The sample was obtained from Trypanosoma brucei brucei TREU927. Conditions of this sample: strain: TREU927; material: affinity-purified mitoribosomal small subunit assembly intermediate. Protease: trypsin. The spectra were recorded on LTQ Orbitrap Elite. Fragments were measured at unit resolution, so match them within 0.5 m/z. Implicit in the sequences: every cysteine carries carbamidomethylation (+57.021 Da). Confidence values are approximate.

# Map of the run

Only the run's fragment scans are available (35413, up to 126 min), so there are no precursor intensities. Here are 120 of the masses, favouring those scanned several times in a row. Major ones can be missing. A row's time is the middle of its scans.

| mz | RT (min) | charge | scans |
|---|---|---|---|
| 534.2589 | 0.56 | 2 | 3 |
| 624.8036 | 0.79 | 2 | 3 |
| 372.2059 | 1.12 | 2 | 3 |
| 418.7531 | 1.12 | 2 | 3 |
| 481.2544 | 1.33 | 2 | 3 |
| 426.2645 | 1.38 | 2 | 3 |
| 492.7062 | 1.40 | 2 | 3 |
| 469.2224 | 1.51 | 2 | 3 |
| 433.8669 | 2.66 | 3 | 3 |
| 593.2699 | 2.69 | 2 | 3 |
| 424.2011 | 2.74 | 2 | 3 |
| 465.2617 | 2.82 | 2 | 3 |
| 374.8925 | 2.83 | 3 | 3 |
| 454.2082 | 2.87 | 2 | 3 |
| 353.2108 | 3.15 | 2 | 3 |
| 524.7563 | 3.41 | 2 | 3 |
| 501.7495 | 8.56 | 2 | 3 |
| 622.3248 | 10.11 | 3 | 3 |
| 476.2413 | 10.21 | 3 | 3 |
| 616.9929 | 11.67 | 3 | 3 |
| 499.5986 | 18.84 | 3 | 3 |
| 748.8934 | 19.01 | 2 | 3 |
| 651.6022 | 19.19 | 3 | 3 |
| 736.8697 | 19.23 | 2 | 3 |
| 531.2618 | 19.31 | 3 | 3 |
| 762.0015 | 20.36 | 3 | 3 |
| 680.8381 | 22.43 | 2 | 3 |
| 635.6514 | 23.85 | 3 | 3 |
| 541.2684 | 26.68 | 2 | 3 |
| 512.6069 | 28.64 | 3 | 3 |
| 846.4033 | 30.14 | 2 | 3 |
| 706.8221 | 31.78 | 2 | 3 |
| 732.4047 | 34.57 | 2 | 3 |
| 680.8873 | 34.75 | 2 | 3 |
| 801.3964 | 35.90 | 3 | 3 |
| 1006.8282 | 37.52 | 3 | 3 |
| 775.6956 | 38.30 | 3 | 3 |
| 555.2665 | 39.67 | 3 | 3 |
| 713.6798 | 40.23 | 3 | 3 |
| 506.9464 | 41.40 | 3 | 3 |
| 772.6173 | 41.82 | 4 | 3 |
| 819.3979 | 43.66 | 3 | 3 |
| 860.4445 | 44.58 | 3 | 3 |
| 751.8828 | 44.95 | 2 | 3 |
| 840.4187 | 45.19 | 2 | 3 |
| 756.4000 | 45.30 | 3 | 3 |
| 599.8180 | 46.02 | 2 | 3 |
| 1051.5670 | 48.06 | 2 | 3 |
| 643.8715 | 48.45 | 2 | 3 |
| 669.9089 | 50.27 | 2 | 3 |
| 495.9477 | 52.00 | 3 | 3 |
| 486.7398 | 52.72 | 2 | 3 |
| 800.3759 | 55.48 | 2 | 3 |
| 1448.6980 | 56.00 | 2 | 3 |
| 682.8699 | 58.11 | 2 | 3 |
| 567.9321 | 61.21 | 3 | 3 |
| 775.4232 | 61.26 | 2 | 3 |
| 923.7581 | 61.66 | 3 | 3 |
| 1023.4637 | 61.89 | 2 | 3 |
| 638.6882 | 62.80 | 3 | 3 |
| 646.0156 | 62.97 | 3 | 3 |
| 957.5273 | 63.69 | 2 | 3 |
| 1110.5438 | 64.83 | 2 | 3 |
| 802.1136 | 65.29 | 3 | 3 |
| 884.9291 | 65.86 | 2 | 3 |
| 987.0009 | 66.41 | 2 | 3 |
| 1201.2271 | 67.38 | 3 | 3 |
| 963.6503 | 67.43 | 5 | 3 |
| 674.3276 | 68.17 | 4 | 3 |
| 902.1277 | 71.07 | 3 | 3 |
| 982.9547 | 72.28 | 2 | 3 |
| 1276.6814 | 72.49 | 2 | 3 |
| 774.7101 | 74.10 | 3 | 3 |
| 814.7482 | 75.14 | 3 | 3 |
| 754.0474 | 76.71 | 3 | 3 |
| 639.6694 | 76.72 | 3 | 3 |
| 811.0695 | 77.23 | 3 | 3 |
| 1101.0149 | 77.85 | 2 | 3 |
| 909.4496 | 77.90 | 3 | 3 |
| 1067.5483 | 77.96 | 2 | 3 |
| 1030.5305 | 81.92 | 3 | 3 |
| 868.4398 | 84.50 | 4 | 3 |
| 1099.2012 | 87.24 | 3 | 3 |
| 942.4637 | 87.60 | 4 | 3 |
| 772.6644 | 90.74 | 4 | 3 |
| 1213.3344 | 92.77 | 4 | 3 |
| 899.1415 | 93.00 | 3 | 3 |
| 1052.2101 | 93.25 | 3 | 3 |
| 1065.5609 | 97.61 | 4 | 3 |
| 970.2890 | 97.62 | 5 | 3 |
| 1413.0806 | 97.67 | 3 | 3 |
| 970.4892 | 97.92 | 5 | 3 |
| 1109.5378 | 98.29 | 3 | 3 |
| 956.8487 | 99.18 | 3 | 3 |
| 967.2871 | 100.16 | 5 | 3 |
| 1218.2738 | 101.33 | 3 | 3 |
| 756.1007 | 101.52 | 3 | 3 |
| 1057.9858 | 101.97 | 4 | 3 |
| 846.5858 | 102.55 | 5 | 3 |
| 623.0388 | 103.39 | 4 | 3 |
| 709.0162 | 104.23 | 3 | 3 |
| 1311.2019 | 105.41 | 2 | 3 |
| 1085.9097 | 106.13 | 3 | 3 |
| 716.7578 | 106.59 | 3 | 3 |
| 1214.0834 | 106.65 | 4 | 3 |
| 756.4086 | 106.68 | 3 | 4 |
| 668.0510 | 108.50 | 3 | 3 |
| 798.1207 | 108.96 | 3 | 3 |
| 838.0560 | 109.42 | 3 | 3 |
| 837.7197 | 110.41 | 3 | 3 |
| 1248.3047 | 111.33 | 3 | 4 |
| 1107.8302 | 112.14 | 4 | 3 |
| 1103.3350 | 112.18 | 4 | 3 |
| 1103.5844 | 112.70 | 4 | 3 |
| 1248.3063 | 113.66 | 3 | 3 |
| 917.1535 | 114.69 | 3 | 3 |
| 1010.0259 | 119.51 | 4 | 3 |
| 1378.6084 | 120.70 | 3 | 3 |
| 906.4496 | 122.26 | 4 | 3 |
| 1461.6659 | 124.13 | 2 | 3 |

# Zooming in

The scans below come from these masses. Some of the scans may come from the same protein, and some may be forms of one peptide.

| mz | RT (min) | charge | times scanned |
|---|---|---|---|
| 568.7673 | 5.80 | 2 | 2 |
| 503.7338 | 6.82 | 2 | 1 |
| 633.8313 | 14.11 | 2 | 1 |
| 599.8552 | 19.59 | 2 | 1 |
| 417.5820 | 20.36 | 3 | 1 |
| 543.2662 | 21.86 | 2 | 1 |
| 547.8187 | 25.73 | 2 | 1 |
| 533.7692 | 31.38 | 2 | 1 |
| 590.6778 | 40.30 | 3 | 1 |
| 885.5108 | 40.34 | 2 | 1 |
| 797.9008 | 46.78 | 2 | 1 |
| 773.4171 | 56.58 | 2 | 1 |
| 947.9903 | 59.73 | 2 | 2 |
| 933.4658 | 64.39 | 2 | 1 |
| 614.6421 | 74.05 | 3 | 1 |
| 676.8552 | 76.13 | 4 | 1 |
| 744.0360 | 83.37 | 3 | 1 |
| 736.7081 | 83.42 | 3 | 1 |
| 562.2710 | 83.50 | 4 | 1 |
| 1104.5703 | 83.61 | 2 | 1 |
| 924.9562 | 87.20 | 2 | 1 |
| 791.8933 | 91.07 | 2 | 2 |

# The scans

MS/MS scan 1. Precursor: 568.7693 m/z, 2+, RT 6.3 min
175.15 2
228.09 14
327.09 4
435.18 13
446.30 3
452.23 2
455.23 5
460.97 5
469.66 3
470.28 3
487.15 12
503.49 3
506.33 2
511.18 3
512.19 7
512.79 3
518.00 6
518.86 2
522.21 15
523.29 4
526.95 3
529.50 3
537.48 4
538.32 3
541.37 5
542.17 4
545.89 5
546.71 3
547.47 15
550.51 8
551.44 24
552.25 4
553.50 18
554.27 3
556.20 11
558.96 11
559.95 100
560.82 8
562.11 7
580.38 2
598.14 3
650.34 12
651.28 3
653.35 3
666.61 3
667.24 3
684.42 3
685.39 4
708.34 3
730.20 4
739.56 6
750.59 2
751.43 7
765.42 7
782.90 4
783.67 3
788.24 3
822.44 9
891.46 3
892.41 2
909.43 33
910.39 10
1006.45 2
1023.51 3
What it could be:
1. INSGDQSPYR - 99%
Protein: Uncharacterized protein (Tb11.01.2370, Q383L9)
Identified fragments:
175.15 2 y1+
228.09 14 b2+
327.09 4 ?
435.18 13 y3+
446.30 3 ?
452.23 2 ?
455.23 5 y8++
460.97 5 ?
469.66 3 ?
470.28 3 b5-NH3+
487.15 12 b5+
503.49 3 ?
506.33 2 ?
511.18 3 ?
512.19 7 y9++
512.79 3 ?
518.00 6 ?
518.86 2 ?
522.21 15 y4+
523.29 4 y4+ M+1
526.95 3 ?
529.50 3 ?
537.48 4 ?
538.32 3 ?
541.37 5 ?
542.17 4 ?
545.89 5 ?
546.71 3 ?
547.47 15 ?
550.51 8 ?
551.44 24 ?
552.25 4 ?
553.50 18 ?
554.27 3 ?
556.20 11 ?
558.96 11 ?
559.95 100 precursor-H2O++
560.82 8 ?
562.11 7 ?
580.38 2 ?
598.14 3 b6-NH3+
650.34 12 y5+
651.28 3 y5+ M+1
653.35 3 ?
666.61 3 ?
667.24 3 ?
684.42 3 ?
685.39 4 ?
708.34 3 ?
730.20 4 ?
739.56 6 ?
750.59 2 ?
751.43 7 ?
765.42 7 y6+
782.90 4 ?
783.67 3 ?
788.24 3 ?
822.44 9 y7+
891.46 3 y8-H2O+
892.41 2 ?
909.43 33 y8+
910.39 10 y8+ M+1
1006.45 2 y9-NH3+
1023.51 3 y9+

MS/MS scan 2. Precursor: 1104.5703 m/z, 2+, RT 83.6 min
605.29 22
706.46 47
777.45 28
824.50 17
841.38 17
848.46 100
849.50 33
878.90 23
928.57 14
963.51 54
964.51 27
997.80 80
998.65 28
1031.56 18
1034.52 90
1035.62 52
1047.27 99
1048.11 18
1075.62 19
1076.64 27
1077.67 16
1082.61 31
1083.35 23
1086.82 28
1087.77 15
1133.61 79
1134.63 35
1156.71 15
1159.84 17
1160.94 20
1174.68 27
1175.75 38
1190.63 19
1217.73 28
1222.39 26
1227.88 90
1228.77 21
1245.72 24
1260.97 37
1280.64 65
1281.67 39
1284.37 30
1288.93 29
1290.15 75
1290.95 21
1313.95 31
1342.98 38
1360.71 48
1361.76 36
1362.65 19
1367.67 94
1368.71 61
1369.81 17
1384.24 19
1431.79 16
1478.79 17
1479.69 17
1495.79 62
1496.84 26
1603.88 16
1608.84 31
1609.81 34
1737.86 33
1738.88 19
What it could be:
1. DVKQELQSFVADAATTLESR - 90%
Protein: Uncharacterized protein (Tb11.01.2370, Q383L9)
Identified fragments:
605.29 22 y5+
706.46 47 y6+
777.45 28 y7+
824.50 17 b7-NH3+
841.38 17 b7+
848.46 100 y8+
849.50 33 y8+ M+1
878.90 23 ?
928.57 14 b8+
963.51 54 y9+
964.51 27 y9+ M+1
997.80 80 y18++
998.65 28 ?
1031.56 18 ?
1034.52 90 y10+
1035.62 52 y10+ M+1
1047.27 99 y19++
1048.11 18 ?
1075.62 19 b9+
1076.64 27 ?
1077.67 16 ?
1082.61 31 ?
1083.35 23 ?
1086.82 28 ?
1087.77 15 ?
1133.61 79 y11+
1134.63 35 y11+ M+1
1156.71 15 b10-H2O+
1159.84 17 ?
1160.94 20 ?
1174.68 27 b10+
1175.75 38 ?
1190.63 19 ?
1217.73 28 ?
1222.39 26 ?
1227.88 90 ?
1228.77 21 ?
1245.72 24 b11+
1260.97 37 ?
1280.64 65 y12+
1281.67 39 y12+ M+1
1284.37 30 ?
1288.93 29 ?
1290.15 75 ?
1290.95 21 ?
1313.95 31 ?
1342.98 38 ?
1360.71 48 b12+
1361.76 36 b12+ M+1
1362.65 19 ?
1367.67 94 y13+
1368.71 61 y13+ M+1
1369.81 17 ?
1384.24 19 ?
1431.79 16 b13+
1478.79 17 y14-NH3+
1479.69 17 y14-NH3+ M+1
1495.79 62 y14+
1496.84 26 y14+ M+1
1603.88 16 b15+
1608.84 31 y15+
1609.81 34 y15+ M+1
1737.86 33 y16+
1738.88 19 y16+ M+1

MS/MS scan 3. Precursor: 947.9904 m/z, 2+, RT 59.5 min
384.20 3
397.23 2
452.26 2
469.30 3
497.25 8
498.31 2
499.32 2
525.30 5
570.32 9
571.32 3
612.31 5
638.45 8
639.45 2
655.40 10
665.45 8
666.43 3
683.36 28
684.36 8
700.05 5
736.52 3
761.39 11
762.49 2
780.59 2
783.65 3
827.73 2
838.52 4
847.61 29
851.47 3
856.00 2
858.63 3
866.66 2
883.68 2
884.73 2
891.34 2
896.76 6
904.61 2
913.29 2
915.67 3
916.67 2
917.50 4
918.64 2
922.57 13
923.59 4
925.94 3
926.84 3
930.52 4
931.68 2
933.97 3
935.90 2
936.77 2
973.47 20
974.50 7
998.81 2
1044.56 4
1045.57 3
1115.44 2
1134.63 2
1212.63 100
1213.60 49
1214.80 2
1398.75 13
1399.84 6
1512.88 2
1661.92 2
What it could be:
1. LAAGALWPAAPDPEGMISK - 99%
Protein: Uncharacterized protein (Tb11.01.2370, Q383L9)
Identified fragments:
384.20 3 b5+
397.23 2 ?
452.26 2 ?
469.30 3 a6+
497.25 8 b6+
498.31 2 b6+ M+1
499.32 2 ?
525.30 5 ?
570.32 9 ?
571.32 3 ?
612.31 5 ?
638.45 8 ?
639.45 2 ?
655.40 10 a7+
665.45 8 b7-H2O+
666.43 3 b7-H2O+ M+1
683.36 28 b7+
684.36 8 b7+ M+1
700.05 5 y13++
736.52 3 ?
761.39 11 y7+
762.49 2 ?
780.59 2 b8+
783.65 3 ?
827.73 2 ?
838.52 4 ?
847.61 29 ?
851.47 3 b9+
856.00 2 ?
858.63 3 ?
866.66 2 ?
883.68 2 ?
884.73 2 ?
891.34 2 ?
896.76 6 ?
904.61 2 b10-H2O+
913.29 2 ?
915.67 3 ?
916.67 2 ?
917.50 4 ?
918.64 2 ?
922.57 13 b10+
923.59 4 b10+ M+1
925.94 3 ?
926.84 3 ?
930.52 4 ?
931.68 2 ?
933.97 3 ?
935.90 2 ?
936.77 2 ?
973.47 20 y9+
974.50 7 y9+ M+1
998.81 2 ?
1044.56 4 y10+
1045.57 3 y10+ M+1
1115.44 2 y11+
1134.63 2 b12+
1212.63 100 y12+
1213.60 49 y12+ M+1
1214.80 2 ?
1398.75 13 y13+
1399.84 6 ?
1512.88 2 ?
1661.92 2 b17+

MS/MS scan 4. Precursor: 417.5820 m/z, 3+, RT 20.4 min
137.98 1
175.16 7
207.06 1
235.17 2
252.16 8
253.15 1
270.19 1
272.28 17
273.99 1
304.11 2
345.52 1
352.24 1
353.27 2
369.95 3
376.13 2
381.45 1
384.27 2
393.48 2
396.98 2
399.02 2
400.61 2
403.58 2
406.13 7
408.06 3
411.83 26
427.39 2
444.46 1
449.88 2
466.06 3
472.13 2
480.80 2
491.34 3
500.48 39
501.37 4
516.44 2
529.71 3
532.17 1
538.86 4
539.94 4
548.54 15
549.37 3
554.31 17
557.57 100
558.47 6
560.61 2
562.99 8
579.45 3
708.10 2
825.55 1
What it could be:
1. HNTILEVLRR - 99%
Protein: Uncharacterized protein (Tb11.01.2370, Q383L9)
Identified fragments:
137.98 1 ?
175.16 7 y1+
207.06 1 ?
235.17 2 ?
252.16 8 b2+
253.15 1 ?
270.19 1 ?
272.28 17 y4++
273.99 1 ?
304.11 2 ?
345.52 1 ?
352.24 1 ?
353.27 2 ?
369.95 3 ?
376.13 2 ?
381.45 1 ?
384.27 2 ?
393.48 2 ?
396.98 2 ?
399.02 2 ?
400.61 2 ?
403.58 2 ?
406.13 7 ?
408.06 3 ?
411.83 26 precursor-H2O+++
427.39 2 ?
444.46 1 ?
449.88 2 y7++
466.06 3 ?
472.13 2 ?
480.80 2 ?
491.34 3 y8-H2O++
500.48 39 y8++
501.37 4 ?
516.44 2 ?
529.71 3 ?
532.17 1 ?
538.86 4 b9++
539.94 4 ?
548.54 15 y9-H2O++
549.37 3 ?
554.31 17 ?
557.57 100 y9++
558.47 6 ?
560.61 2 ?
562.99 8 ?
579.45 3 b5+
708.10 2 ?
825.55 1 ?

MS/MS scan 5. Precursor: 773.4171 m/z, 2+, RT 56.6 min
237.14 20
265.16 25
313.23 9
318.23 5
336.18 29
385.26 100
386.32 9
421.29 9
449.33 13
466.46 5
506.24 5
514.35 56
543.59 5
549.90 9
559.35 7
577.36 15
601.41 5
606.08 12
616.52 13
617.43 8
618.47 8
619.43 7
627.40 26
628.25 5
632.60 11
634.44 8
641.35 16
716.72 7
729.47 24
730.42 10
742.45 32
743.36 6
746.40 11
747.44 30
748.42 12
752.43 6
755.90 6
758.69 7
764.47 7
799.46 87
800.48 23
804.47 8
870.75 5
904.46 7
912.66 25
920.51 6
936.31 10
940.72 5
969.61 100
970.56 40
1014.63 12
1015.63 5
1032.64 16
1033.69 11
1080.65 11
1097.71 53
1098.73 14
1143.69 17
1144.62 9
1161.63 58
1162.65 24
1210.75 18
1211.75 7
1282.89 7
What it could be:
1. TYALQGLGDLEPLR - 99%
Protein: Uncharacterized protein (Tb11.01.2370, Q383L9)
Identified fragments:
237.14 20 a2+
265.16 25 b2+
313.23 9 ?
318.23 5 b3-H2O+
336.18 29 b3+
385.26 100 y3+
386.32 9 y3+ M+1
421.29 9 a4+
449.33 13 b4+
466.46 5 ?
506.24 5 ?
514.35 56 y4+
543.59 5 ?
549.90 9 ?
559.35 7 b5-H2O+
577.36 15 b5+
601.41 5 ?
606.08 12 y11++
616.52 13 ?
617.43 8 ?
618.47 8 ?
619.43 7 ?
627.40 26 y5+
628.25 5 y5+ M+1
632.60 11 y12-H2O++
634.44 8 b6+
641.35 16 y12++
716.72 7 ?
729.47 24 b7-H2O+
730.42 10 ?
742.45 32 y6+
743.36 6 y6+ M+1
746.40 11 ?
747.44 30 b7+
748.42 12 b7+ M+1
752.43 6 ?
755.90 6 ?
758.69 7 ?
764.47 7 precursor-H2O++
799.46 87 y7+
800.48 23 y7+ M+1
804.47 8 b8+
870.75 5 ?
904.46 7 ?
912.66 25 y8+
920.51 6 ?
936.31 10 ?
940.72 5 ?
969.61 100 y9+
970.56 40 y9+ M+1
1014.63 12 b10-H2O+
1015.63 5 ?
1032.64 16 b10+
1033.69 11 b10+ M+1
1080.65 11 y10-NH3+
1097.71 53 y10+
1098.73 14 y10+ M+1
1143.69 17 b11-H2O+
1144.62 9 ?
1161.63 58 b11+
1162.65 24 b11+ M+1
1210.75 18 y11+
1211.75 7 y11+ M+1
1282.89 7 ?

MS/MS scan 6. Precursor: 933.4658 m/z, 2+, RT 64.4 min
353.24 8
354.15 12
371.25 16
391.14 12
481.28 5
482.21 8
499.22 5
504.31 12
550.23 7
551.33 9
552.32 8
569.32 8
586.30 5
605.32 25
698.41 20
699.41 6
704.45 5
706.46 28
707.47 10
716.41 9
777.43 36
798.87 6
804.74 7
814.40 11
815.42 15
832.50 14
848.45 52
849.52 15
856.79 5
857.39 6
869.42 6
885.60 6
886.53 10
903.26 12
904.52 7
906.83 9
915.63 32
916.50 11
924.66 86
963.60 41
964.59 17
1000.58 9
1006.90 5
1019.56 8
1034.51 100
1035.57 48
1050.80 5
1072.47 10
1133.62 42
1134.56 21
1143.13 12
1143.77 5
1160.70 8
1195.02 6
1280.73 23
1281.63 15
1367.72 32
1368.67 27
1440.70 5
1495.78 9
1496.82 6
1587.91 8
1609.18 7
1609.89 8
Against scan 2, the neutral mass is about 342.21 Da lighter. Recurring here: that scan's y7+, y8+, y9+, y10+, y11+, y12+, y13+ and y14+. Shifted by that mass: that scan's b7+ to 499.22 (b4+ here), b8+ to 586.30 (b5+ here), b10+ to 832.50 (b7+ here).
What it could be:
1. QELQSFVADAATTLESR - 99%
Protein: Uncharacterized protein (Tb11.01.2370, Q383L9)
Identified fragments:
353.24 8 b3-H2O+
354.15 12 b3-NH3+
371.25 16 b3+
391.14 12 y3+
481.28 5 b4-H2O+
482.21 8 b4-NH3+
499.22 5 b4+
504.31 12 y4+
550.23 7 ?
551.33 9 ?
552.32 8 ?
569.32 8 b5-NH3+
586.30 5 b5+
605.32 25 y5+
698.41 20 ?
699.41 6 ?
704.45 5 ?
706.46 28 y6+
707.47 10 y6+ M+1
716.41 9 b6-NH3+
777.43 36 y7+
798.87 6 ?
804.74 7 ?
814.40 11 b7-H2O+
815.42 15 b7-NH3+
832.50 14 b7+
848.45 52 y8+
849.52 15 y8+ M+1
856.79 5 ?
857.39 6 ?
869.42 6 y16++
885.60 6 b8-H2O+
886.53 10 b8-NH3+
903.26 12 ?
904.52 7 ?
906.83 9 ?
915.63 32 ?
916.50 11 ?
924.66 86 precursor-H2O++
963.60 41 y9+
964.59 17 y9+ M+1
1000.58 9 b9-H2O+
1006.90 5 ?
1019.56 8 ?
1034.51 100 y10+
1035.57 48 y10+ M+1
1050.80 5 ?
1072.47 10 b10-NH3+
1133.62 42 y11+
1134.56 21 y11+ M+1
1143.13 12 ?
1143.77 5 ?
1160.70 8 b11+
1195.02 6 ?
1280.73 23 y12+
1281.63 15 y12+ M+1
1367.72 32 y13+
1368.67 27 y13+ M+1
1440.70 5 ?
1495.78 9 y14+
1496.82 6 y14+ M+1
1587.91 8 b15-NH3+
1609.18 7 ?
1609.89 8 ?

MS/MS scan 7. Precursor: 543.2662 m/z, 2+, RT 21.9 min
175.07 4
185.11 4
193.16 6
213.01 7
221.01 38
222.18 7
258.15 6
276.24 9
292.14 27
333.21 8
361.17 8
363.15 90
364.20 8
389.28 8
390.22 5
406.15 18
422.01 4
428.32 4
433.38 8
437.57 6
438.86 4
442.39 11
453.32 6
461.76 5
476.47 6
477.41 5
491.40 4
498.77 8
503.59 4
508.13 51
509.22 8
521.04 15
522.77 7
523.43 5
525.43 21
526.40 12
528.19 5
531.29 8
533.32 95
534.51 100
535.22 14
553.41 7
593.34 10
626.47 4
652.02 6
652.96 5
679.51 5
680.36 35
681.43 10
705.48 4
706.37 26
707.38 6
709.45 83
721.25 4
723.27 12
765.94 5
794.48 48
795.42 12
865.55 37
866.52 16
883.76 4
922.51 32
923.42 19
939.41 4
What it could be:
1. YGANFGISEK - 99%
Protein: Uncharacterized protein (Tb11.01.2370, Q383L9)
Identified fragments:
175.07 4 ?
185.11 4 ?
193.16 6 a2+
213.01 7 ?
221.01 38 b2+
222.18 7 ?
258.15 6 ?
276.24 9 y2+
292.14 27 b3+
333.21 8 ?
361.17 8 ?
363.15 90 y3+
364.20 8 y3+ M+1
389.28 8 ?
390.22 5 ?
406.15 18 b4+
422.01 4 ?
428.32 4 ?
433.38 8 y8++
437.57 6 ?
438.86 4 ?
442.39 11 ?
453.32 6 ?
461.76 5 y9++
476.47 6 ?
477.41 5 ?
491.40 4 ?
498.77 8 ?
503.59 4 ?
508.13 51 ?
509.22 8 ?
521.04 15 ?
522.77 7 ?
523.43 5 ?
525.43 21 ?
526.40 12 ?
528.19 5 ?
531.29 8 ?
533.32 95 y5+
534.51 100 precursor-H2O++
535.22 14 b5-H2O+
553.41 7 ?
593.34 10 b6-NH3+
626.47 4 ?
652.02 6 ?
652.96 5 ?
679.51 5 ?
680.36 35 y6+
681.43 10 y6+ M+1
705.48 4 ?
706.37 26 b7-NH3+
707.38 6 b7-NH3+ M+1
709.45 83 ?
721.25 4 ?
723.27 12 b7+
765.94 5 ?
794.48 48 y7+
795.42 12 y7+ M+1
865.55 37 y8+
866.52 16 y8+ M+1
883.76 4 ?
922.51 32 y9+
923.42 19 y9+ M+1
939.41 4 b9+

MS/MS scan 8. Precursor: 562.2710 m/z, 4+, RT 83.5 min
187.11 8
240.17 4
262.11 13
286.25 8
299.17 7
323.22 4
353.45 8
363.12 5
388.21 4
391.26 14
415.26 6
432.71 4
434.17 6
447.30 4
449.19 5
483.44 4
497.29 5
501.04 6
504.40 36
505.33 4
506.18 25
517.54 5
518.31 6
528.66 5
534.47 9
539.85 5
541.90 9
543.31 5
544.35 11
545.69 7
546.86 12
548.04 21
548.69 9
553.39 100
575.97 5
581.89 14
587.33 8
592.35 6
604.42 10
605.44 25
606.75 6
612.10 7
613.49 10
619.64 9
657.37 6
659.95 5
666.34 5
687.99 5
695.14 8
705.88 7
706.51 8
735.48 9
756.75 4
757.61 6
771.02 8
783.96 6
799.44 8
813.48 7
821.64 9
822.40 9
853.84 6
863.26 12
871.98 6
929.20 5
What it could be:
1. DVKQELQSFVADAATTLESR with a calcium ion in place of two protons (+37.947 Da) (unlocalised) - 40%
Protein: Uncharacterized protein (Tb11.01.2370, Q383L9), if the peptide is right
Identified fragments:
187.11 8 a2+
240.17 4 ?
262.11 13 y2+
286.25 8 ?
299.17 7 ?
323.22 4 ?
353.45 8 ?
363.12 5 ?
388.21 4 ?
391.26 14 y3+
415.26 6 ?
432.71 4 ?
434.17 6 ?
447.30 4 ?
449.19 5 ?
483.44 4 ?
497.29 5 ?
501.04 6 ?
504.40 36 y4+
505.33 4 y4+ M+1
506.18 25 ?
517.54 5 ?
518.31 6 ?
528.66 5 ?
534.47 9 ?
539.85 5 ?
541.90 9 ?
543.31 5 ?
544.35 11 ?
545.69 7 ?
546.86 12 ?
548.04 21 ?
548.69 9 ?
553.39 100 ?
575.97 5 ?
581.89 14 ?
587.33 8 ?
592.35 6 ?
604.42 10 ?
605.44 25 y5+
606.75 6 ?
612.10 7 ?
613.49 10 ?
619.64 9 ?
657.37 6 ?
659.95 5 y12++
666.34 5 ?
687.99 5 ?
695.14 8 ?
705.88 7 ?
706.51 8 y6+
735.48 9 b13++
756.75 4 ?
757.61 6 ?
771.02 8 b14++
783.96 6 ?
799.44 8 ?
813.48 7 ?
821.64 9 b15++
822.40 9 ?
853.84 6 ?
863.26 12 ?
871.98 6 b16++
929.20 5 ?

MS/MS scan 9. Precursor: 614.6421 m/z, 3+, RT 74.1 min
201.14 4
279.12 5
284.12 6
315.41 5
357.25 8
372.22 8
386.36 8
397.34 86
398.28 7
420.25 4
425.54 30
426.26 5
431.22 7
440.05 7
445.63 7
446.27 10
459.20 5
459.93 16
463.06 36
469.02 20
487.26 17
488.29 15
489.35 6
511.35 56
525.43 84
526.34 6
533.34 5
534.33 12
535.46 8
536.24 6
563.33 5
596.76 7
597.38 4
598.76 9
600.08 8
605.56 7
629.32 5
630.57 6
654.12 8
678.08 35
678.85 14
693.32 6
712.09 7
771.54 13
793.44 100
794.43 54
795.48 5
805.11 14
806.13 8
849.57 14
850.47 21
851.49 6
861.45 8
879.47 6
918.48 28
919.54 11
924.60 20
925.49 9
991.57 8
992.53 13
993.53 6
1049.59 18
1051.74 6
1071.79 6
What it could be:
1. MKDIPWFMPYLWSK - 99%
Protein: Uncharacterized protein (Tb11.01.2370, Q383L9)
Identified fragments:
201.14 4 ?
279.12 5 ?
284.12 6 ?
315.41 5 ?
357.25 8 b3-H2O+
372.22 8 ?
386.36 8 b6++
397.34 86 y6++
398.28 7 ?
420.25 4 y3+
425.54 30 ?
426.26 5 ?
431.22 7 ?
440.05 7 ?
445.63 7 ?
446.27 10 ?
459.20 5 ?
459.93 16 b7++
463.06 36 y7++
469.02 20 ?
487.26 17 ?
488.29 15 ?
489.35 6 ?
511.35 56 ?
525.43 84 b8++
526.34 6 ?
533.34 5 y4+
534.33 12 ?
535.46 8 ?
536.24 6 ?
563.33 5 ?
596.76 7 ?
597.38 4 ?
598.76 9 ?
600.08 8 ?
605.56 7 ?
629.32 5 y9++
630.57 6 ?
654.12 8 ?
678.08 35 y10++
678.85 14 ?
693.32 6 ?
712.09 7 b11++
771.54 13 b6+
793.44 100 y6+
794.43 54 y6+ M+1
795.48 5 ?
805.11 14 b12++
806.13 8 ?
849.57 14 ?
850.47 21 ?
851.49 6 ?
861.45 8 ?
879.47 6 ?
918.48 28 b7+
919.54 11 b7+ M+1
924.60 20 y7+
925.49 9 y7+ M+1
991.57 8 ?
992.53 13 ?
993.53 6 ?
1049.59 18 b8+
1051.74 6 ?
1071.79 6 ?

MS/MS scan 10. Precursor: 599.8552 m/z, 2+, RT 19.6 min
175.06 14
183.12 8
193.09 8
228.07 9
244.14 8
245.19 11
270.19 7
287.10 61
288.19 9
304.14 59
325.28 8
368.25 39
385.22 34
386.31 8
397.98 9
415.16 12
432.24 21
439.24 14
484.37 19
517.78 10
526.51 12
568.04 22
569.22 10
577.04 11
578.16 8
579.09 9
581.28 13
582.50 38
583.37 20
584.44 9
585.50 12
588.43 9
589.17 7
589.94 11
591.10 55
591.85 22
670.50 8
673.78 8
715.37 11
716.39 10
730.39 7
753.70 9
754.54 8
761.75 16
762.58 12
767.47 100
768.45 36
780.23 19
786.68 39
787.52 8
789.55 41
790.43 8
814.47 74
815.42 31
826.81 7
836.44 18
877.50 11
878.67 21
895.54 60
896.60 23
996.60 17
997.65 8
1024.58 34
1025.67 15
What it could be:
1. FRQPSVVPLR - 99%
Protein: Uncharacterized protein (Tb11.01.2370, Q383L9)
Identified fragments:
175.06 14 y1+
183.12 8 ?
193.09 8 ?
228.07 9 ?
244.14 8 ?
245.19 11 ?
270.19 7 y2-H2O+
287.10 61 b2-NH3+
288.19 9 y2+
304.14 59 b2+
325.28 8 ?
368.25 39 y3-NH3+
385.22 34 y3+
386.31 8 y3+ M+1
397.98 9 ?
415.16 12 b3-NH3+
432.24 21 b3+
439.24 14 ?
484.37 19 y4+
517.78 10 ?
526.51 12 y9++
568.04 22 ?
569.22 10 ?
577.04 11 ?
578.16 8 ?
579.09 9 ?
581.28 13 ?
582.50 38 ?
583.37 20 y5+
584.44 9 y5+ M+1
585.50 12 ?
588.43 9 ?
589.17 7 ?
589.94 11 ?
591.10 55 precursor-H2O++
591.85 22 ?
670.50 8 y6+
673.78 8 ?
715.37 11 b6+
716.39 10 ?
730.39 7 ?
753.70 9 ?
754.54 8 ?
761.75 16 ?
762.58 12 ?
767.47 100 y7+
768.45 36 y7+ M+1
780.23 19 ?
786.68 39 ?
787.52 8 ?
789.55 41 ?
790.43 8 ?
814.47 74 b7+
815.42 31 b7+ M+1
826.81 7 ?
836.44 18 ?
877.50 11 y8-H2O+
878.67 21 ?
895.54 60 y8+
896.60 23 y8+ M+1
996.60 17 a9+
997.65 8 ?
1024.58 34 b9+
1025.67 15 b9+ M+1

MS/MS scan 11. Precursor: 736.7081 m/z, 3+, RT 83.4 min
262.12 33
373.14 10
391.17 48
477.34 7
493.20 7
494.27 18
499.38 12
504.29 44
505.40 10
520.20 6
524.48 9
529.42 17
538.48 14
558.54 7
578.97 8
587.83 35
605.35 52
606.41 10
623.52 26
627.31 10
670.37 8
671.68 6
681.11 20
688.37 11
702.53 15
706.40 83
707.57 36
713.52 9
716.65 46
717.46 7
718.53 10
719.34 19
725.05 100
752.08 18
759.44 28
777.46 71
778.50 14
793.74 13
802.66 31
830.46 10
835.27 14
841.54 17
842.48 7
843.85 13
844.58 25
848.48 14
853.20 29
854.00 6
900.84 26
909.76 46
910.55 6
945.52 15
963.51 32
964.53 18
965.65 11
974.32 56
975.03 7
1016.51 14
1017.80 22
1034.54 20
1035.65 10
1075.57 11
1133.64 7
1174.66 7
Same neutral mass as scan 2, at another charge and at about the same time. Recurring here: that scan's b10+, y5+, y6+, y7+, y8+, y9+, y10+ and y11+.
What it could be:
1. DVKQELQSFVADAATTLESR - 99%
Protein: Uncharacterized protein (Tb11.01.2370, Q383L9)
Identified fragments:
262.12 33 y2+
373.14 10 ?
391.17 48 y3+
477.34 7 ?
493.20 7 ?
494.27 18 ?
499.38 12 ?
504.29 44 y4+
505.40 10 y4+ M+1
520.20 6 ?
524.48 9 ?
529.42 17 ?
538.48 14 b9++
558.54 7 y11-H2O++
578.97 8 b10-H2O++
587.83 35 b10++
605.35 52 y5+
606.41 10 y5+ M+1
623.52 26 b11++
627.31 10 ?
670.37 8 ?
671.68 6 ?
681.11 20 b12++
688.37 11 y6-H2O+
702.53 15 ?
706.40 83 y6+
707.57 36 y6+ M+1
713.52 9 b6+
716.65 46 b13++
717.46 7 ?
718.53 10 ?
719.34 19 ?
725.05 100 ?
752.08 18 b14++
759.44 28 y7-H2O+
777.46 71 y7+
778.50 14 y7+ M+1
793.74 13 ?
802.66 31 b15++
830.46 10 y8-H2O+
835.27 14 ?
841.54 17 b7+
842.48 7 b7+ M+1
843.85 13 ?
844.58 25 ?
848.48 14 y8+
853.20 29 b16++
854.00 6 ?
900.84 26 ?
909.76 46 b17++
910.55 6 ?
945.52 15 y9-H2O+
963.51 32 y9+
964.53 18 y9+ M+1
965.65 11 ?
974.32 56 b18++
975.03 7 ?
1016.51 14 y10-H2O+
1017.80 22 b19++
1034.54 20 y10+
1035.65 10 y10+ M+1
1075.57 11 b9+
1133.64 7 y11+
1174.66 7 b10+

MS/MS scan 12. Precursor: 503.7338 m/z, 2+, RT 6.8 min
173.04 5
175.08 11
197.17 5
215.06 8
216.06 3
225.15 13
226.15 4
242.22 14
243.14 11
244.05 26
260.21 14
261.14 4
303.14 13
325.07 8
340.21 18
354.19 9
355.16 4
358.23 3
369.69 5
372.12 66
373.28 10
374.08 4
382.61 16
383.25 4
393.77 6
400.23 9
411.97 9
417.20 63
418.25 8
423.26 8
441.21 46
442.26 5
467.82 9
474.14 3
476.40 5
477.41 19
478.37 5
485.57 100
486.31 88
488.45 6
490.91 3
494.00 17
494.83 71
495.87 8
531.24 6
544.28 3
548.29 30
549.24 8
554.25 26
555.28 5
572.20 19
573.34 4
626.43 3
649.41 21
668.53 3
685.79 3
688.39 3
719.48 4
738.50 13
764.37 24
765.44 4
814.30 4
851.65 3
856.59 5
What it could be:
1. ELDTMNQR - 98%
Protein: Uncharacterized protein (Tb11.01.2370, Q383L9)
Identified fragments:
173.04 5 ?
175.08 11 y1+
197.17 5 ?
215.06 8 a2+
216.06 3 ?
225.15 13 b2-H2O+
226.15 4 ?
242.22 14 ?
243.14 11 b2+
244.05 26 ?
260.21 14 ?
261.14 4 ?
303.14 13 y2+
325.07 8 ?
340.21 18 b3-H2O+
354.19 9 ?
355.16 4 ?
358.23 3 b3+
369.69 5 ?
372.12 66 ?
373.28 10 ?
374.08 4 ?
382.61 16 y6++
383.25 4 ?
393.77 6 ?
400.23 9 y3-NH3+
411.97 9 ?
417.20 63 y3+
418.25 8 y3+ M+1
423.26 8 ?
441.21 46 b4-H2O+
442.26 5 b4-H2O+ M+1
467.82 9 ?
474.14 3 ?
476.40 5 ?
477.41 19 ?
478.37 5 ?
485.57 100 ?
486.31 88 ?
488.45 6 ?
490.91 3 ?
494.00 17 ?
494.83 71 precursor-H2O++
495.87 8 ?
531.24 6 y4-NH3+
544.28 3 ?
548.29 30 y4+
549.24 8 y4+ M+1
554.25 26 ?
555.28 5 ?
572.20 19 b5-H2O+
573.34 4 b5-H2O+ M+1
626.43 3 ?
649.41 21 y5+
668.53 3 ?
685.79 3 ?
688.39 3 ?
719.48 4 ?
738.50 13 ?
764.37 24 y6+
765.44 4 y6+ M+1
814.30 4 b7-H2O+
851.65 3 ?
856.59 5 ?

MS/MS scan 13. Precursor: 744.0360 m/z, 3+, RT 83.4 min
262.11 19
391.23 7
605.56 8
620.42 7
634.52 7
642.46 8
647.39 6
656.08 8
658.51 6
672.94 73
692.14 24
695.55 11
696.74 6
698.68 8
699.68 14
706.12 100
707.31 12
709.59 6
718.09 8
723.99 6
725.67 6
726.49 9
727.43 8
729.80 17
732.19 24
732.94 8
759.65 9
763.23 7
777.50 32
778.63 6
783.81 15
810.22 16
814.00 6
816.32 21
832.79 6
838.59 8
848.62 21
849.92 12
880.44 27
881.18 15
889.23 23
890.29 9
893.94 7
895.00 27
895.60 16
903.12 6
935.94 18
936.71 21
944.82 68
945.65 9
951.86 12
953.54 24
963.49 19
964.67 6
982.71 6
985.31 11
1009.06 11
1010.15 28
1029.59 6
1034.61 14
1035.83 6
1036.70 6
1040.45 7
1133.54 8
What it could be: unknown

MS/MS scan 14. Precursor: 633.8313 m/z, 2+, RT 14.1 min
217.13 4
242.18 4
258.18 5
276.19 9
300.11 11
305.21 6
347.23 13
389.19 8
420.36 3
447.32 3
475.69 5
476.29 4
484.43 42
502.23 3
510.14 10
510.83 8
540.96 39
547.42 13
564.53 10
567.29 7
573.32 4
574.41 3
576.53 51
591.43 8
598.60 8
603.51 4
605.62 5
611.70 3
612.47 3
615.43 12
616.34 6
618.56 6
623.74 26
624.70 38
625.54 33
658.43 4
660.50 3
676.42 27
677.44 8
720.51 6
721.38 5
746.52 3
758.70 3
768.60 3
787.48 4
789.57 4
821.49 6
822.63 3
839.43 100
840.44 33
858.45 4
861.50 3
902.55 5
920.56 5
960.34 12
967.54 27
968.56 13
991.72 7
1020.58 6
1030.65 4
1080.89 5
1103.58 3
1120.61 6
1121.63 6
What it could be:
1. DALKYETVAEK - 99%
Protein: Uncharacterized protein (Tb11.01.2370, Q383L9)
Identified fragments:
217.13 4 ?
242.18 4 ?
258.18 5 y2-H2O+
276.19 9 y2+
300.11 11 b3+
305.21 6 ?
347.23 13 y3+
389.19 8 ?
420.36 3 y7++
447.32 3 ?
475.69 5 ?
476.29 4 ?
484.43 42 y8++
502.23 3 ?
510.14 10 ?
510.83 8 ?
540.96 39 y9++
547.42 13 y5+
564.53 10 ?
567.29 7 ?
573.32 4 b5-H2O+
574.41 3 ?
576.53 51 y10++
591.43 8 b5+
598.60 8 ?
603.51 4 ?
605.62 5 ?
611.70 3 ?
612.47 3 ?
615.43 12 ?
616.34 6 ?
618.56 6 ?
623.74 26 ?
624.70 38 precursor-H2O++
625.54 33 ?
658.43 4 y6-H2O+
660.50 3 ?
676.42 27 y6+
677.44 8 y6+ M+1
720.51 6 b6+
721.38 5 ?
746.52 3 ?
758.70 3 ?
768.60 3 ?
787.48 4 ?
789.57 4 ?
821.49 6 ?
822.63 3 ?
839.43 100 y7+
840.44 33 y7+ M+1
858.45 4 ?
861.50 3 ?
902.55 5 b8-H2O+
920.56 5 b8+
960.34 12 ?
967.54 27 y8+
968.56 13 y8+ M+1
991.72 7 ?
1020.58 6 ?
1030.65 4 ?
1080.89 5 ?
1103.58 3 b10-NH3+
1120.61 6 b10+
1121.63 6 ?

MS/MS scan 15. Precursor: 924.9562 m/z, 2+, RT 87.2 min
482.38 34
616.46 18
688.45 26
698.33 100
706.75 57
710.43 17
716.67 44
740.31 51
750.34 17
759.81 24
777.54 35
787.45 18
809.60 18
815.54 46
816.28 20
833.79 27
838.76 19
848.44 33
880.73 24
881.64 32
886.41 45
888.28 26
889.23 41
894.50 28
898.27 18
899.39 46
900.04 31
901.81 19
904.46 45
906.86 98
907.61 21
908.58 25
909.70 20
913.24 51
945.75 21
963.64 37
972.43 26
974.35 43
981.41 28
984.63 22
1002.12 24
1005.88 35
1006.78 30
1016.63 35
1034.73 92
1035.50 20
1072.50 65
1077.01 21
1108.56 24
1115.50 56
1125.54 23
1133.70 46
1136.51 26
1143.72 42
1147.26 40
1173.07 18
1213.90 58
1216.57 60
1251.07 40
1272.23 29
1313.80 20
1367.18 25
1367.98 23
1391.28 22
Relative to scan 6, this peptide measures about 17.02 Da lighter. The peaks in common include that scan's y6+, y7+, y8+, y9+, y10+ and y11+. Shifted by that mass: that scan's b4+ to 482.38, b7+ to 815.54, b11+ to 1143.72.
What it could be:
1. [-17.0265]-QELQSFVADAATTLESR - 90%
Protein: Uncharacterized protein (Tb11.01.2370, Q383L9)
Identified fragments:
482.38 34 b4+
616.46 18 ?
688.45 26 a6+ or y6-H2O+
698.33 100 ?
706.75 57 y6+
710.43 17 ?
716.67 44 b6+
740.31 51 ?
750.34 17 ?
759.81 24 ?
777.54 35 y7+
787.45 18 a7+
809.60 18 ?
815.54 46 b7+
816.28 20 ?
833.79 27 ?
838.76 19 ?
848.44 33 y8+
880.73 24 ?
881.64 32 ?
886.41 45 b8+
888.28 26 ?
889.23 41 ?
894.50 28 ?
898.27 18 ?
899.39 46 ?
900.04 31 ?
901.81 19 ?
904.46 45 ?
906.86 98 ?
907.61 21 ?
908.58 25 ?
909.70 20 ?
913.24 51 ?
945.75 21 ?
963.64 37 y9+
972.43 26 ?
974.35 43 ?
981.41 28 ?
984.63 22 b9-NH3+
1002.12 24 ?
1005.88 35 ?
1006.78 30 ?
1016.63 35 ?
1034.73 92 y10+
1035.50 20 ?
1072.50 65 b10+
1077.01 21 ?
1108.56 24 ?
1115.50 56 ?
1125.54 23 b11-H2O+
1133.70 46 y11+
1136.51 26 ?
1143.72 42 b11+
1147.26 40 ?
1173.07 18 ?
1213.90 58 ?
1216.57 60 ?
1251.07 40 ?
1272.23 29 ?
1313.80 20 ?
1367.18 25 ?
1367.98 23 ?
1391.28 22 ?

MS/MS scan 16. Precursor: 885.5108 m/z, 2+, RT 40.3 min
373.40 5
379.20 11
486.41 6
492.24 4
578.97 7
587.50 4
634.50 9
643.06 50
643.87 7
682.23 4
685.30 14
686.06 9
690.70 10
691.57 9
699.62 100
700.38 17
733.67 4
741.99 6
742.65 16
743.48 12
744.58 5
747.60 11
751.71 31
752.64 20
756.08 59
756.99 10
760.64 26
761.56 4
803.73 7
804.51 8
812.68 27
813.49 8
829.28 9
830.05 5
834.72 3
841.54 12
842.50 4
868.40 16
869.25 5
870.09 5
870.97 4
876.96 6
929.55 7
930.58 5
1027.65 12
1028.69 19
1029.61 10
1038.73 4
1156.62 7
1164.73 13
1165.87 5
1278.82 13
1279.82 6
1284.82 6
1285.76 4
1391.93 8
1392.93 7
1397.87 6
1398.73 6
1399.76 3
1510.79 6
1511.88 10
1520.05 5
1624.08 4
What it could be:
1. LHQLNHWVQQLIIK - 99%
Protein: Uncharacterized protein (Tb11.01.2370, Q383L9)
Identified fragments:
373.40 5 y3+
379.20 11 b3+
486.41 6 y4+
492.24 4 b4+
578.97 7 ?
587.50 4 ?
634.50 9 ?
643.06 50 b10++
643.87 7 ?
682.23 4 ?
685.30 14 ?
686.06 9 ?
690.70 10 ?
691.57 9 ?
699.62 100 b11++
700.38 17 ?
733.67 4 ?
741.99 6 ?
742.65 16 y6+
743.48 12 b6+
744.58 5 b6+ M+1
747.60 11 ?
751.71 31 ?
752.64 20 ?
756.08 59 b12++
756.99 10 ?
760.64 26 y12++
761.56 4 ?
803.73 7 ?
804.51 8 ?
812.68 27 b13++
813.49 8 ?
829.28 9 y13++
830.05 5 ?
834.72 3 ?
841.54 12 y7+
842.50 4 y7+ M+1
868.40 16 ?
869.25 5 ?
870.09 5 ?
870.97 4 ?
876.96 6 ?
929.55 7 b7+
930.58 5 b7+ M+1
1027.65 12 y8+
1028.69 19 b8+
1029.61 10 b8+ M+1
1038.73 4 ?
1156.62 7 b9+
1164.73 13 y9+
1165.87 5 y9+ M+1
1278.82 13 y10+
1279.82 6 y10+ M+1
1284.82 6 b10+
1285.76 4 b10+ M+1
1391.93 8 y11+
1392.93 7 y11+ M+1
1397.87 6 b11+
1398.73 6 b11+ M+1
1399.76 3 ?
1510.79 6 b12+
1511.88 10 ?
1520.05 5 y12+
1624.08 4 b13+

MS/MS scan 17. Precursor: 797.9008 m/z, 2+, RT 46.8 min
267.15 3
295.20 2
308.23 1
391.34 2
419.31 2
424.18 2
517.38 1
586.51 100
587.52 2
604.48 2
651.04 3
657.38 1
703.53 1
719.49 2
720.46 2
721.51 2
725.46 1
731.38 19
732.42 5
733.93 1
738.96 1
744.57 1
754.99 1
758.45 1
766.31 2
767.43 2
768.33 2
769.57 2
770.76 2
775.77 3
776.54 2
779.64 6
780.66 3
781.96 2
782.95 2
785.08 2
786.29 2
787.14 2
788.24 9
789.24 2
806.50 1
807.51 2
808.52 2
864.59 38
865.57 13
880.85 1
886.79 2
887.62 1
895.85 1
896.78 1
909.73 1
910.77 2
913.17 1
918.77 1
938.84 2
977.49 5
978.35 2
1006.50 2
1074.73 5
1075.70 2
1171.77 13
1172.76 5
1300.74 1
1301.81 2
What it could be:
1. YMEPPIPYSSLAAR - 99%
Protein: Uncharacterized protein (Tb11.01.2370, Q383L9)
Identified fragments:
267.15 3 a2+
295.20 2 ?
308.23 1 ?
391.34 2 ?
419.31 2 ?
424.18 2 b3+
517.38 1 ?
586.51 100 y11++
587.52 2 ?
604.48 2 y6+
651.04 3 y12++
657.38 1 ?
703.53 1 ?
719.49 2 ?
720.46 2 ?
721.51 2 ?
725.46 1 ?
731.38 19 b6+
732.42 5 b6+ M+1
733.93 1 ?
738.96 1 ?
744.57 1 ?
754.99 1 ?
758.45 1 ?
766.31 2 ?
767.43 2 y7+
768.33 2 ?
769.57 2 ?
770.76 2 ?
775.77 3 ?
776.54 2 ?
779.64 6 ?
780.66 3 ?
781.96 2 ?
782.95 2 ?
785.08 2 ?
786.29 2 ?
787.14 2 ?
788.24 9 ?
789.24 2 ?
806.50 1 ?
807.51 2 ?
808.52 2 ?
864.59 38 y8+
865.57 13 y8+ M+1
880.85 1 ?
886.79 2 ?
887.62 1 ?
895.85 1 ?
896.78 1 ?
909.73 1 ?
910.77 2 ?
913.17 1 ?
918.77 1 ?
938.84 2 ?
977.49 5 ?
978.35 2 ?
1006.50 2 ?
1074.73 5 y10+
1075.70 2 y10+ M+1
1171.77 13 y11+
1172.76 5 y11+ M+1
1300.74 1 ?
1301.81 2 ?

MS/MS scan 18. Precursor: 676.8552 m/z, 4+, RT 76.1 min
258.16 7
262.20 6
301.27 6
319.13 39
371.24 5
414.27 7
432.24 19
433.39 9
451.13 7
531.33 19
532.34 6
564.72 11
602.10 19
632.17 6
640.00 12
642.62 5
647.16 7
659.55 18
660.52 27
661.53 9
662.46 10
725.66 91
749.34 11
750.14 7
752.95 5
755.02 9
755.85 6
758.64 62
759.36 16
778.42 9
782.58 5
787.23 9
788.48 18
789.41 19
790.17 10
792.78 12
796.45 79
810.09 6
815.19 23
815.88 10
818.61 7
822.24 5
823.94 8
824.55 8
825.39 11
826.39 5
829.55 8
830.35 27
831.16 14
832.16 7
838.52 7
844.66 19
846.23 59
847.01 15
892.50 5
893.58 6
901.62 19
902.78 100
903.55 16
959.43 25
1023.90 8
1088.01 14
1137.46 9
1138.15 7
What it could be:
1. ACPGHIAEHIDFTQLIIQEVLGSR - 99%
Protein: Uncharacterized protein (Tb11.01.2370, Q383L9)
Identified fragments:
258.16 7 ?
262.20 6 y2+
301.27 6 ?
319.13 39 y3+
371.24 5 ?
414.27 7 y4-H2O+
432.24 19 y4+
433.39 9 ?
451.13 7 ?
531.33 19 y5+
532.34 6 y5+ M+1
564.72 11 y10++ or b15+++
602.10 19 ?
632.17 6 ?
640.00 12 b17+++
642.62 5 ?
647.16 7 ?
659.55 18 ?
660.52 27 y6+
661.53 9 y6+ M+1
662.46 10 ?
725.66 91 b13++ or b19+++
749.34 11 ?
750.14 7 ?
752.95 5 ?
755.02 9 ?
755.85 6 ?
758.64 62 b20+++
759.36 16 ?
778.42 9 ?
782.58 5 ?
787.23 9 ?
788.48 18 y7+
789.41 19 b14++
790.17 10 ?
792.78 12 ?
796.45 79 b21+++
810.09 6 y14++
815.19 23 ?
815.88 10 ?
818.61 7 ?
822.24 5 ?
823.94 8 ?
824.55 8 ?
825.39 11 y22+++
826.39 5 ?
829.55 8 ?
830.35 27 ?
831.16 14 ?
832.16 7 ?
838.52 7 ?
844.66 19 ?
846.23 59 b15++
847.01 15 ?
892.50 5 ?
893.58 6 b16-H2O++
901.62 19 y8+
902.78 100 b16++
903.55 16 ?
959.43 25 b17++
1023.90 8 ?
1088.01 14 b19++
1137.46 9 b20++
1138.15 7 ?

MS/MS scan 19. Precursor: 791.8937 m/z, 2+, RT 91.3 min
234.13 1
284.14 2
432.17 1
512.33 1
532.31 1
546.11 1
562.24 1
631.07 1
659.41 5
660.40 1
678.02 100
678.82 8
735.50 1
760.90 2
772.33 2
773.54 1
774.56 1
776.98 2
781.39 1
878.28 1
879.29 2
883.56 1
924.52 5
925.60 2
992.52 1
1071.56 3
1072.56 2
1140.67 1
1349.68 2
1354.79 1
Relative to scan 9, the neutral mass is about 259.13 Da lighter. Recurring here: that scan's y7+ and y10++. Moved by the same mass: scan 9's b6+ to 512.33 (b4+ here), b7+ to 659.41 (b5+ here).
What it could be:
1. DIPWFMPYLWSK - 90%
Protein: Uncharacterized protein (Tb11.01.2370, Q383L9)
Identified fragments:
234.13 1 ?
284.14 2 ?
432.17 1 ?
512.33 1 b4+
532.31 1 ?
546.11 1 ?
562.24 1 ?
631.07 1 ?
659.41 5 b5+
660.40 1 b5+ M+1
678.02 100 y10++
678.82 8 ?
735.50 1 ?
760.90 2 ?
772.33 2 ?
773.54 1 ?
774.56 1 ?
776.98 2 ?
781.39 1 ?
878.28 1 ?
879.29 2 ?
883.56 1 ?
924.52 5 y7+
925.60 2 y7+ M+1
992.52 1 ?
1071.56 3 y8+
1072.56 2 y8+ M+1
1140.67 1 ?
1349.68 2 b10+
1354.79 1 ?

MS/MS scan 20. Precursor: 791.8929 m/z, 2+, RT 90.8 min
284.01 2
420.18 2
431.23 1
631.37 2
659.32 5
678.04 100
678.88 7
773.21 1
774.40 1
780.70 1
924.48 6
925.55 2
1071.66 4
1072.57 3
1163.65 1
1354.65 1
Same precursor as scan 19. The peaks in common include scan 19's b5+, y7+, y8+ and y10++.
What it could be:
1. DIPWFMPYLWSK - 90%
Protein: Uncharacterized protein (Tb11.01.2370, Q383L9)
Identified fragments:
284.01 2 ?
420.18 2 y3+
431.23 1 ?
631.37 2 a5+
659.32 5 b5+
678.04 100 y10++
678.88 7 ?
773.21 1 ?
774.40 1 ?
780.70 1 ?
924.48 6 y7+
925.55 2 y7+ M+1
1071.66 4 y8+
1072.57 3 y8+ M+1
1163.65 1 b9+
1354.65 1 y10+

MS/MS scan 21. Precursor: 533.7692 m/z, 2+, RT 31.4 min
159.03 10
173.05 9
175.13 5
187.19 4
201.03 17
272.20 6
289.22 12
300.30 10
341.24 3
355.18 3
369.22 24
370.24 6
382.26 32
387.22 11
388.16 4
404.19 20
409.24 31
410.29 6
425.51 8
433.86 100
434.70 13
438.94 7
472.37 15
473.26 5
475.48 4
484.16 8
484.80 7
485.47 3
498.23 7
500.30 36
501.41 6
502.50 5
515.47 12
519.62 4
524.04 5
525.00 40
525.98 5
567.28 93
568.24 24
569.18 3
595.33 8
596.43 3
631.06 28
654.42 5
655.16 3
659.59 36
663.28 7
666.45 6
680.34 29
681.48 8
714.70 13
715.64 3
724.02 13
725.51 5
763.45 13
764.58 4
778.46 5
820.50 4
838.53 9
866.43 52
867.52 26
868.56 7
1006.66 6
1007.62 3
What it could be:
1. VTWIYDGGR - 99%
Protein: Uncharacterized protein (Tb11.01.2370, Q383L9)
Identified fragments:
159.03 10 imm W
173.05 9 a2+
175.13 5 y1+
187.19 4 ?
201.03 17 b2+
272.20 6 y3-NH3+
289.22 12 y3+
300.30 10 ?
341.24 3 ?
355.18 3 ?
369.22 24 b3-H2O+
370.24 6 b3-H2O+ M+1
382.26 32 ?
387.22 11 b3+
388.16 4 ?
404.19 20 y4+
409.24 31 ?
410.29 6 ?
425.51 8 ?
433.86 100 y7++
434.70 13 ?
438.94 7 ?
472.37 15 ?
473.26 5 ?
475.48 4 ?
484.16 8 y8++
484.80 7 ?
485.47 3 ?
498.23 7 ?
500.30 36 b4+
501.41 6 b4+ M+1
502.50 5 ?
515.47 12 ?
519.62 4 ?
524.04 5 ?
525.00 40 precursor-H2O++
525.98 5 ?
567.28 93 y5+
568.24 24 y5+ M+1
569.18 3 ?
595.33 8 ?
596.43 3 ?
631.06 28 ?
654.42 5 ?
655.16 3 ?
659.59 36 ?
663.28 7 ?
666.45 6 ?
680.34 29 y6+
681.48 8 y6+ M+1
714.70 13 ?
715.64 3 ?
724.02 13 ?
725.51 5 ?
763.45 13 ?
764.58 4 ?
778.46 5 b6+
820.50 4 ?
838.53 9 ?
866.43 52 y7+
867.52 26 y7+ M+1
868.56 7 ?
1006.66 6 ?
1007.62 3 ?

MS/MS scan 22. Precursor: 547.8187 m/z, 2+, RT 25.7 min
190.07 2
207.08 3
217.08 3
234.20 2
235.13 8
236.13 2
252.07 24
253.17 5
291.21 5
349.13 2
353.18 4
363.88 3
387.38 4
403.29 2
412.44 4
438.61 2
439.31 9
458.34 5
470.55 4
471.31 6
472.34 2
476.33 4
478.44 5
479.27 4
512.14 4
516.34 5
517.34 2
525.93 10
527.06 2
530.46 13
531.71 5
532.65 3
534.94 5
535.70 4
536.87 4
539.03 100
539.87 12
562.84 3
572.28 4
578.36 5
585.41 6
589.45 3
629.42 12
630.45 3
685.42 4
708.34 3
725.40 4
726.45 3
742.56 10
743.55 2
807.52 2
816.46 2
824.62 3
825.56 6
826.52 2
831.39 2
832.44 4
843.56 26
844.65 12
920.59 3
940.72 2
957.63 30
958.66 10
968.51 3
What it could be:
1. HNTILEVLR - 99%
Protein: Uncharacterized protein (Tb11.01.2370, Q383L9)
Identified fragments:
190.07 2 ?
207.08 3 ?
217.08 3 ?
234.20 2 b2-H2O+
235.13 8 b2-NH3+
236.13 2 ?
252.07 24 b2+
253.17 5 ?
291.21 5 ?
349.13 2 ?
353.18 4 b3+
363.88 3 ?
387.38 4 y3+
403.29 2 ?
412.44 4 ?
438.61 2 ?
439.31 9 ?
458.34 5 ?
470.55 4 ?
471.31 6 ?
472.34 2 ?
476.33 4 ?
478.44 5 ?
479.27 4 ?
512.14 4 ?
516.34 5 y4+
517.34 2 y4+ M+1
525.93 10 ?
527.06 2 ?
530.46 13 ?
531.71 5 ?
532.65 3 ?
534.94 5 ?
535.70 4 ?
536.87 4 ?
539.03 100 precursor-H2O++
539.87 12 ?
562.84 3 ?
572.28 4 ?
578.36 5 ?
585.41 6 ?
589.45 3 ?
629.42 12 y5+
630.45 3 y5+ M+1
685.42 4 ?
708.34 3 b6+
725.40 4 ?
726.45 3 ?
742.56 10 y6+
743.55 2 y6+ M+1
807.52 2 b7+
816.46 2 ?
824.62 3 ?
825.56 6 y7-H2O+
826.52 2 ?
831.39 2 ?
832.44 4 ?
843.56 26 y7+
844.65 12 y7+ M+1
920.59 3 b8+
940.72 2 ?
957.63 30 y8+
958.66 10 y8+ M+1
968.51 3 ?

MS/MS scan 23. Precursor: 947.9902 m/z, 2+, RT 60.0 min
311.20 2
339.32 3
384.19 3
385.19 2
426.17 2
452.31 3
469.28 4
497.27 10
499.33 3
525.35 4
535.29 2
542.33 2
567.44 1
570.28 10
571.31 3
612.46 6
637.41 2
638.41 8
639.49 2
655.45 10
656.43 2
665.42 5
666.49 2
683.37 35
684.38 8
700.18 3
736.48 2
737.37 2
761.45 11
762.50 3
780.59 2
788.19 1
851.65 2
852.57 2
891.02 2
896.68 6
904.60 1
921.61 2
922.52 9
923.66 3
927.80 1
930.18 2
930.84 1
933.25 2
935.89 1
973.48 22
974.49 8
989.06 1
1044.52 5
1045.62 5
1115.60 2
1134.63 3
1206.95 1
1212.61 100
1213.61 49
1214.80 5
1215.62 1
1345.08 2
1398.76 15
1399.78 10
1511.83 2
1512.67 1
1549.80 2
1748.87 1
Same precursor as scan 3 and at about the same time. Shared peaks include scan 3's b10+, b12+, y7+, y9+, y10+, y11+, y12+ and y13+.
What it could be:
1. LAAGALWPAAPDPEGMISK - 99%
Protein: Uncharacterized protein (Tb11.01.2370, Q383L9)
Identified fragments:
311.20 2 ?
339.32 3 ?
384.19 3 b5+
385.19 2 ?
426.17 2 ?
452.31 3 ?
469.28 4 a6+
497.27 10 b6+
499.33 3 ?
525.35 4 ?
535.29 2 y5+
542.33 2 ?
567.44 1 ?
570.28 10 ?
571.31 3 ?
612.46 6 ?
637.41 2 ?
638.41 8 ?
639.49 2 ?
655.45 10 a7+
656.43 2 ?
665.42 5 b7-H2O+
666.49 2 b7-H2O+ M+1
683.37 35 b7+
684.38 8 b7+ M+1
700.18 3 ?
736.48 2 ?
737.37 2 ?
761.45 11 y7+
762.50 3 ?
780.59 2 b8+
788.19 1 ?
851.65 2 b9+
852.57 2 b9+ M+1
891.02 2 ?
896.68 6 ?
904.60 1 ?
921.61 2 ?
922.52 9 b10+
923.66 3 b10+ M+1
927.80 1 ?
930.18 2 ?
930.84 1 ?
933.25 2 ?
935.89 1 ?
973.48 22 y9+
974.49 8 y9+ M+1
989.06 1 ?
1044.52 5 y10+
1045.62 5 ?
1115.60 2 y11+
1134.63 3 b12+
1206.95 1 ?
1212.61 100 y12+
1213.61 49 y12+ M+1
1214.80 5 ?
1215.62 1 ?
1345.08 2 ?
1398.76 15 y13+
1399.78 10 y13+ M+1
1511.83 2 y14+
1512.67 1 y14+ M+1
1549.80 2 ?
1748.87 1 b18+

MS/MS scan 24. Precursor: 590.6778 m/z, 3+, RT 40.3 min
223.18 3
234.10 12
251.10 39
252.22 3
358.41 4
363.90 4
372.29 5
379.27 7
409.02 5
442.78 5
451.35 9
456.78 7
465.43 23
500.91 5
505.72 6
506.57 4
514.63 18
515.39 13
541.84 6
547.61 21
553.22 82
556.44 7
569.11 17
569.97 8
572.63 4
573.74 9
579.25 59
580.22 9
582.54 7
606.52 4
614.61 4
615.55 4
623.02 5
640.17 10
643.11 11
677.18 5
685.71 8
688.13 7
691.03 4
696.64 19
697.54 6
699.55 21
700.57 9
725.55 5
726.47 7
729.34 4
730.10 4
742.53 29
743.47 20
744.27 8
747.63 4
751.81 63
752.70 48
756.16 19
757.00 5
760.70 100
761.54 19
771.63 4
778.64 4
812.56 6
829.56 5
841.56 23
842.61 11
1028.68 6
Same neutral mass as scan 16, at another charge and at about the same time. The peaks in common include that scan's b8+, b10++, b11++, b12++, b13++, y6+, y7+ and y12++.
What it could be:
1. LHQLNHWVQQLIIK - 99%
Protein: Uncharacterized protein (Tb11.01.2370, Q383L9)
Identified fragments:
223.18 3 a2+
234.10 12 ?
251.10 39 b2+
252.22 3 ?
358.41 4 ?
363.90 4 ?
372.29 5 ?
379.27 7 b3+
409.02 5 ?
442.78 5 ?
451.35 9 ?
456.78 7 ?
465.43 23 b7++
500.91 5 ?
505.72 6 ?
506.57 4 ?
514.63 18 y8++ or b8++
515.39 13 ?
541.84 6 ?
547.61 21 ?
553.22 82 y13+++
556.44 7 ?
569.11 17 ?
569.97 8 ?
572.63 4 ?
573.74 9 ?
579.25 59 b9++
580.22 9 ?
582.54 7 ?
606.52 4 b5+
614.61 4 y5+
615.55 4 ?
623.02 5 ?
640.17 10 y10++
643.11 11 b10++
677.18 5 ?
685.71 8 ?
688.13 7 ?
691.03 4 ?
696.64 19 y11++
697.54 6 ?
699.55 21 b11++
700.57 9 ?
725.55 5 ?
726.47 7 b6-NH3+
729.34 4 ?
730.10 4 ?
742.53 29 y6+
743.47 20 ?
744.27 8 ?
747.63 4 ?
751.81 63 ?
752.70 48 ?
756.16 19 b12++
757.00 5 ?
760.70 100 y12++
761.54 19 ?
771.63 4 ?
778.64 4 ?
812.56 6 b13++
829.56 5 ?
841.56 23 y7+
842.61 11 y7+ M+1
1028.68 6 b8+

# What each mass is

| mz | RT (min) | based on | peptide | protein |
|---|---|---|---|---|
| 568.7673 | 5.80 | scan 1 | INSGDQSPYR | Uncharacterized protein (Q383L9) |
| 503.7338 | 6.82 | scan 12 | ELDTMNQR | Uncharacterized protein (Q383L9) |
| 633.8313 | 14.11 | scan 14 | DALKYETVAEK | Uncharacterized protein (Q383L9) |
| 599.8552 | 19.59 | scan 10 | FRQPSVVPLR | Uncharacterized protein (Q383L9) |
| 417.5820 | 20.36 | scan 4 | HNTILEVLRR | Uncharacterized protein (Q383L9) |
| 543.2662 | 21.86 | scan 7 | YGANFGISEK | Uncharacterized protein (Q383L9) |
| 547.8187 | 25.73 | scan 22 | HNTILEVLR | Uncharacterized protein (Q383L9) |
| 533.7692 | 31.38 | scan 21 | VTWIYDGGR | Uncharacterized protein (Q383L9) |
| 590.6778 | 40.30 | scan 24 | LHQLNHWVQQLIIK | Uncharacterized protein (Q383L9) |
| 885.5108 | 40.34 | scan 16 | LHQLNHWVQQLIIK | Uncharacterized protein (Q383L9) |
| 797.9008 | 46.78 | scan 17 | YMEPPIPYSSLAAR | Uncharacterized protein (Q383L9) |
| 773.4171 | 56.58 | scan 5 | TYALQGLGDLEPLR | Uncharacterized protein (Q383L9) |
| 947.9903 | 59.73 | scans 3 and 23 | LAAGALWPAAPDPEGMISK | Uncharacterized protein (Q383L9) |
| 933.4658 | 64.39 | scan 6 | QELQSFVADAATTLESR | Uncharacterized protein (Q383L9) |
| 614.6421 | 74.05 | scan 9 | MKDIPWFMPYLWSK | Uncharacterized protein (Q383L9) |
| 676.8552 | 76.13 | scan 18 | ACPGHIAEHIDFTQLIIQEVLGSR | Uncharacterized protein (Q383L9) |
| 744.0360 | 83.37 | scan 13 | unknown | - |
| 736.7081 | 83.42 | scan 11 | DVKQELQSFVADAATTLESR | Uncharacterized protein (Q383L9) |
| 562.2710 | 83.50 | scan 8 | DVKQELQSFVADAATTLESR and a calcium ion in place of two protons (+37.947 Da), position not fixed by the fragments (only a guess) | Uncharacterized protein (Q383L9), if the peptide is right |
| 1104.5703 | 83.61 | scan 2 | DVKQELQSFVADAATTLESR | Uncharacterized protein (Q383L9) |
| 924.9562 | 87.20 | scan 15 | [-17.0265]-QELQSFVADAATTLESR | Uncharacterized protein (Q383L9) |
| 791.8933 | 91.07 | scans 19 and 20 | DIPWFMPYLWSK | Uncharacterized protein (Q383L9) |

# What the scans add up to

- Scans 1, 2, 3, 4, 5, 6, 7, 9, 10, 11, 12, 14, 15, 16, 17, 18, 19, 20, 21, 22, 23 and 24: 17 peptides of Uncharacterized protein (Tb11.01.2370, Q383L9). These scans cover residues 25-34, 41-50, 53-62, 85-119, 122-135, 137-155, 187-210, 234-247, 258-266, 274-293 and 299-320 of its 362 residues. Scan 8 may belong here too.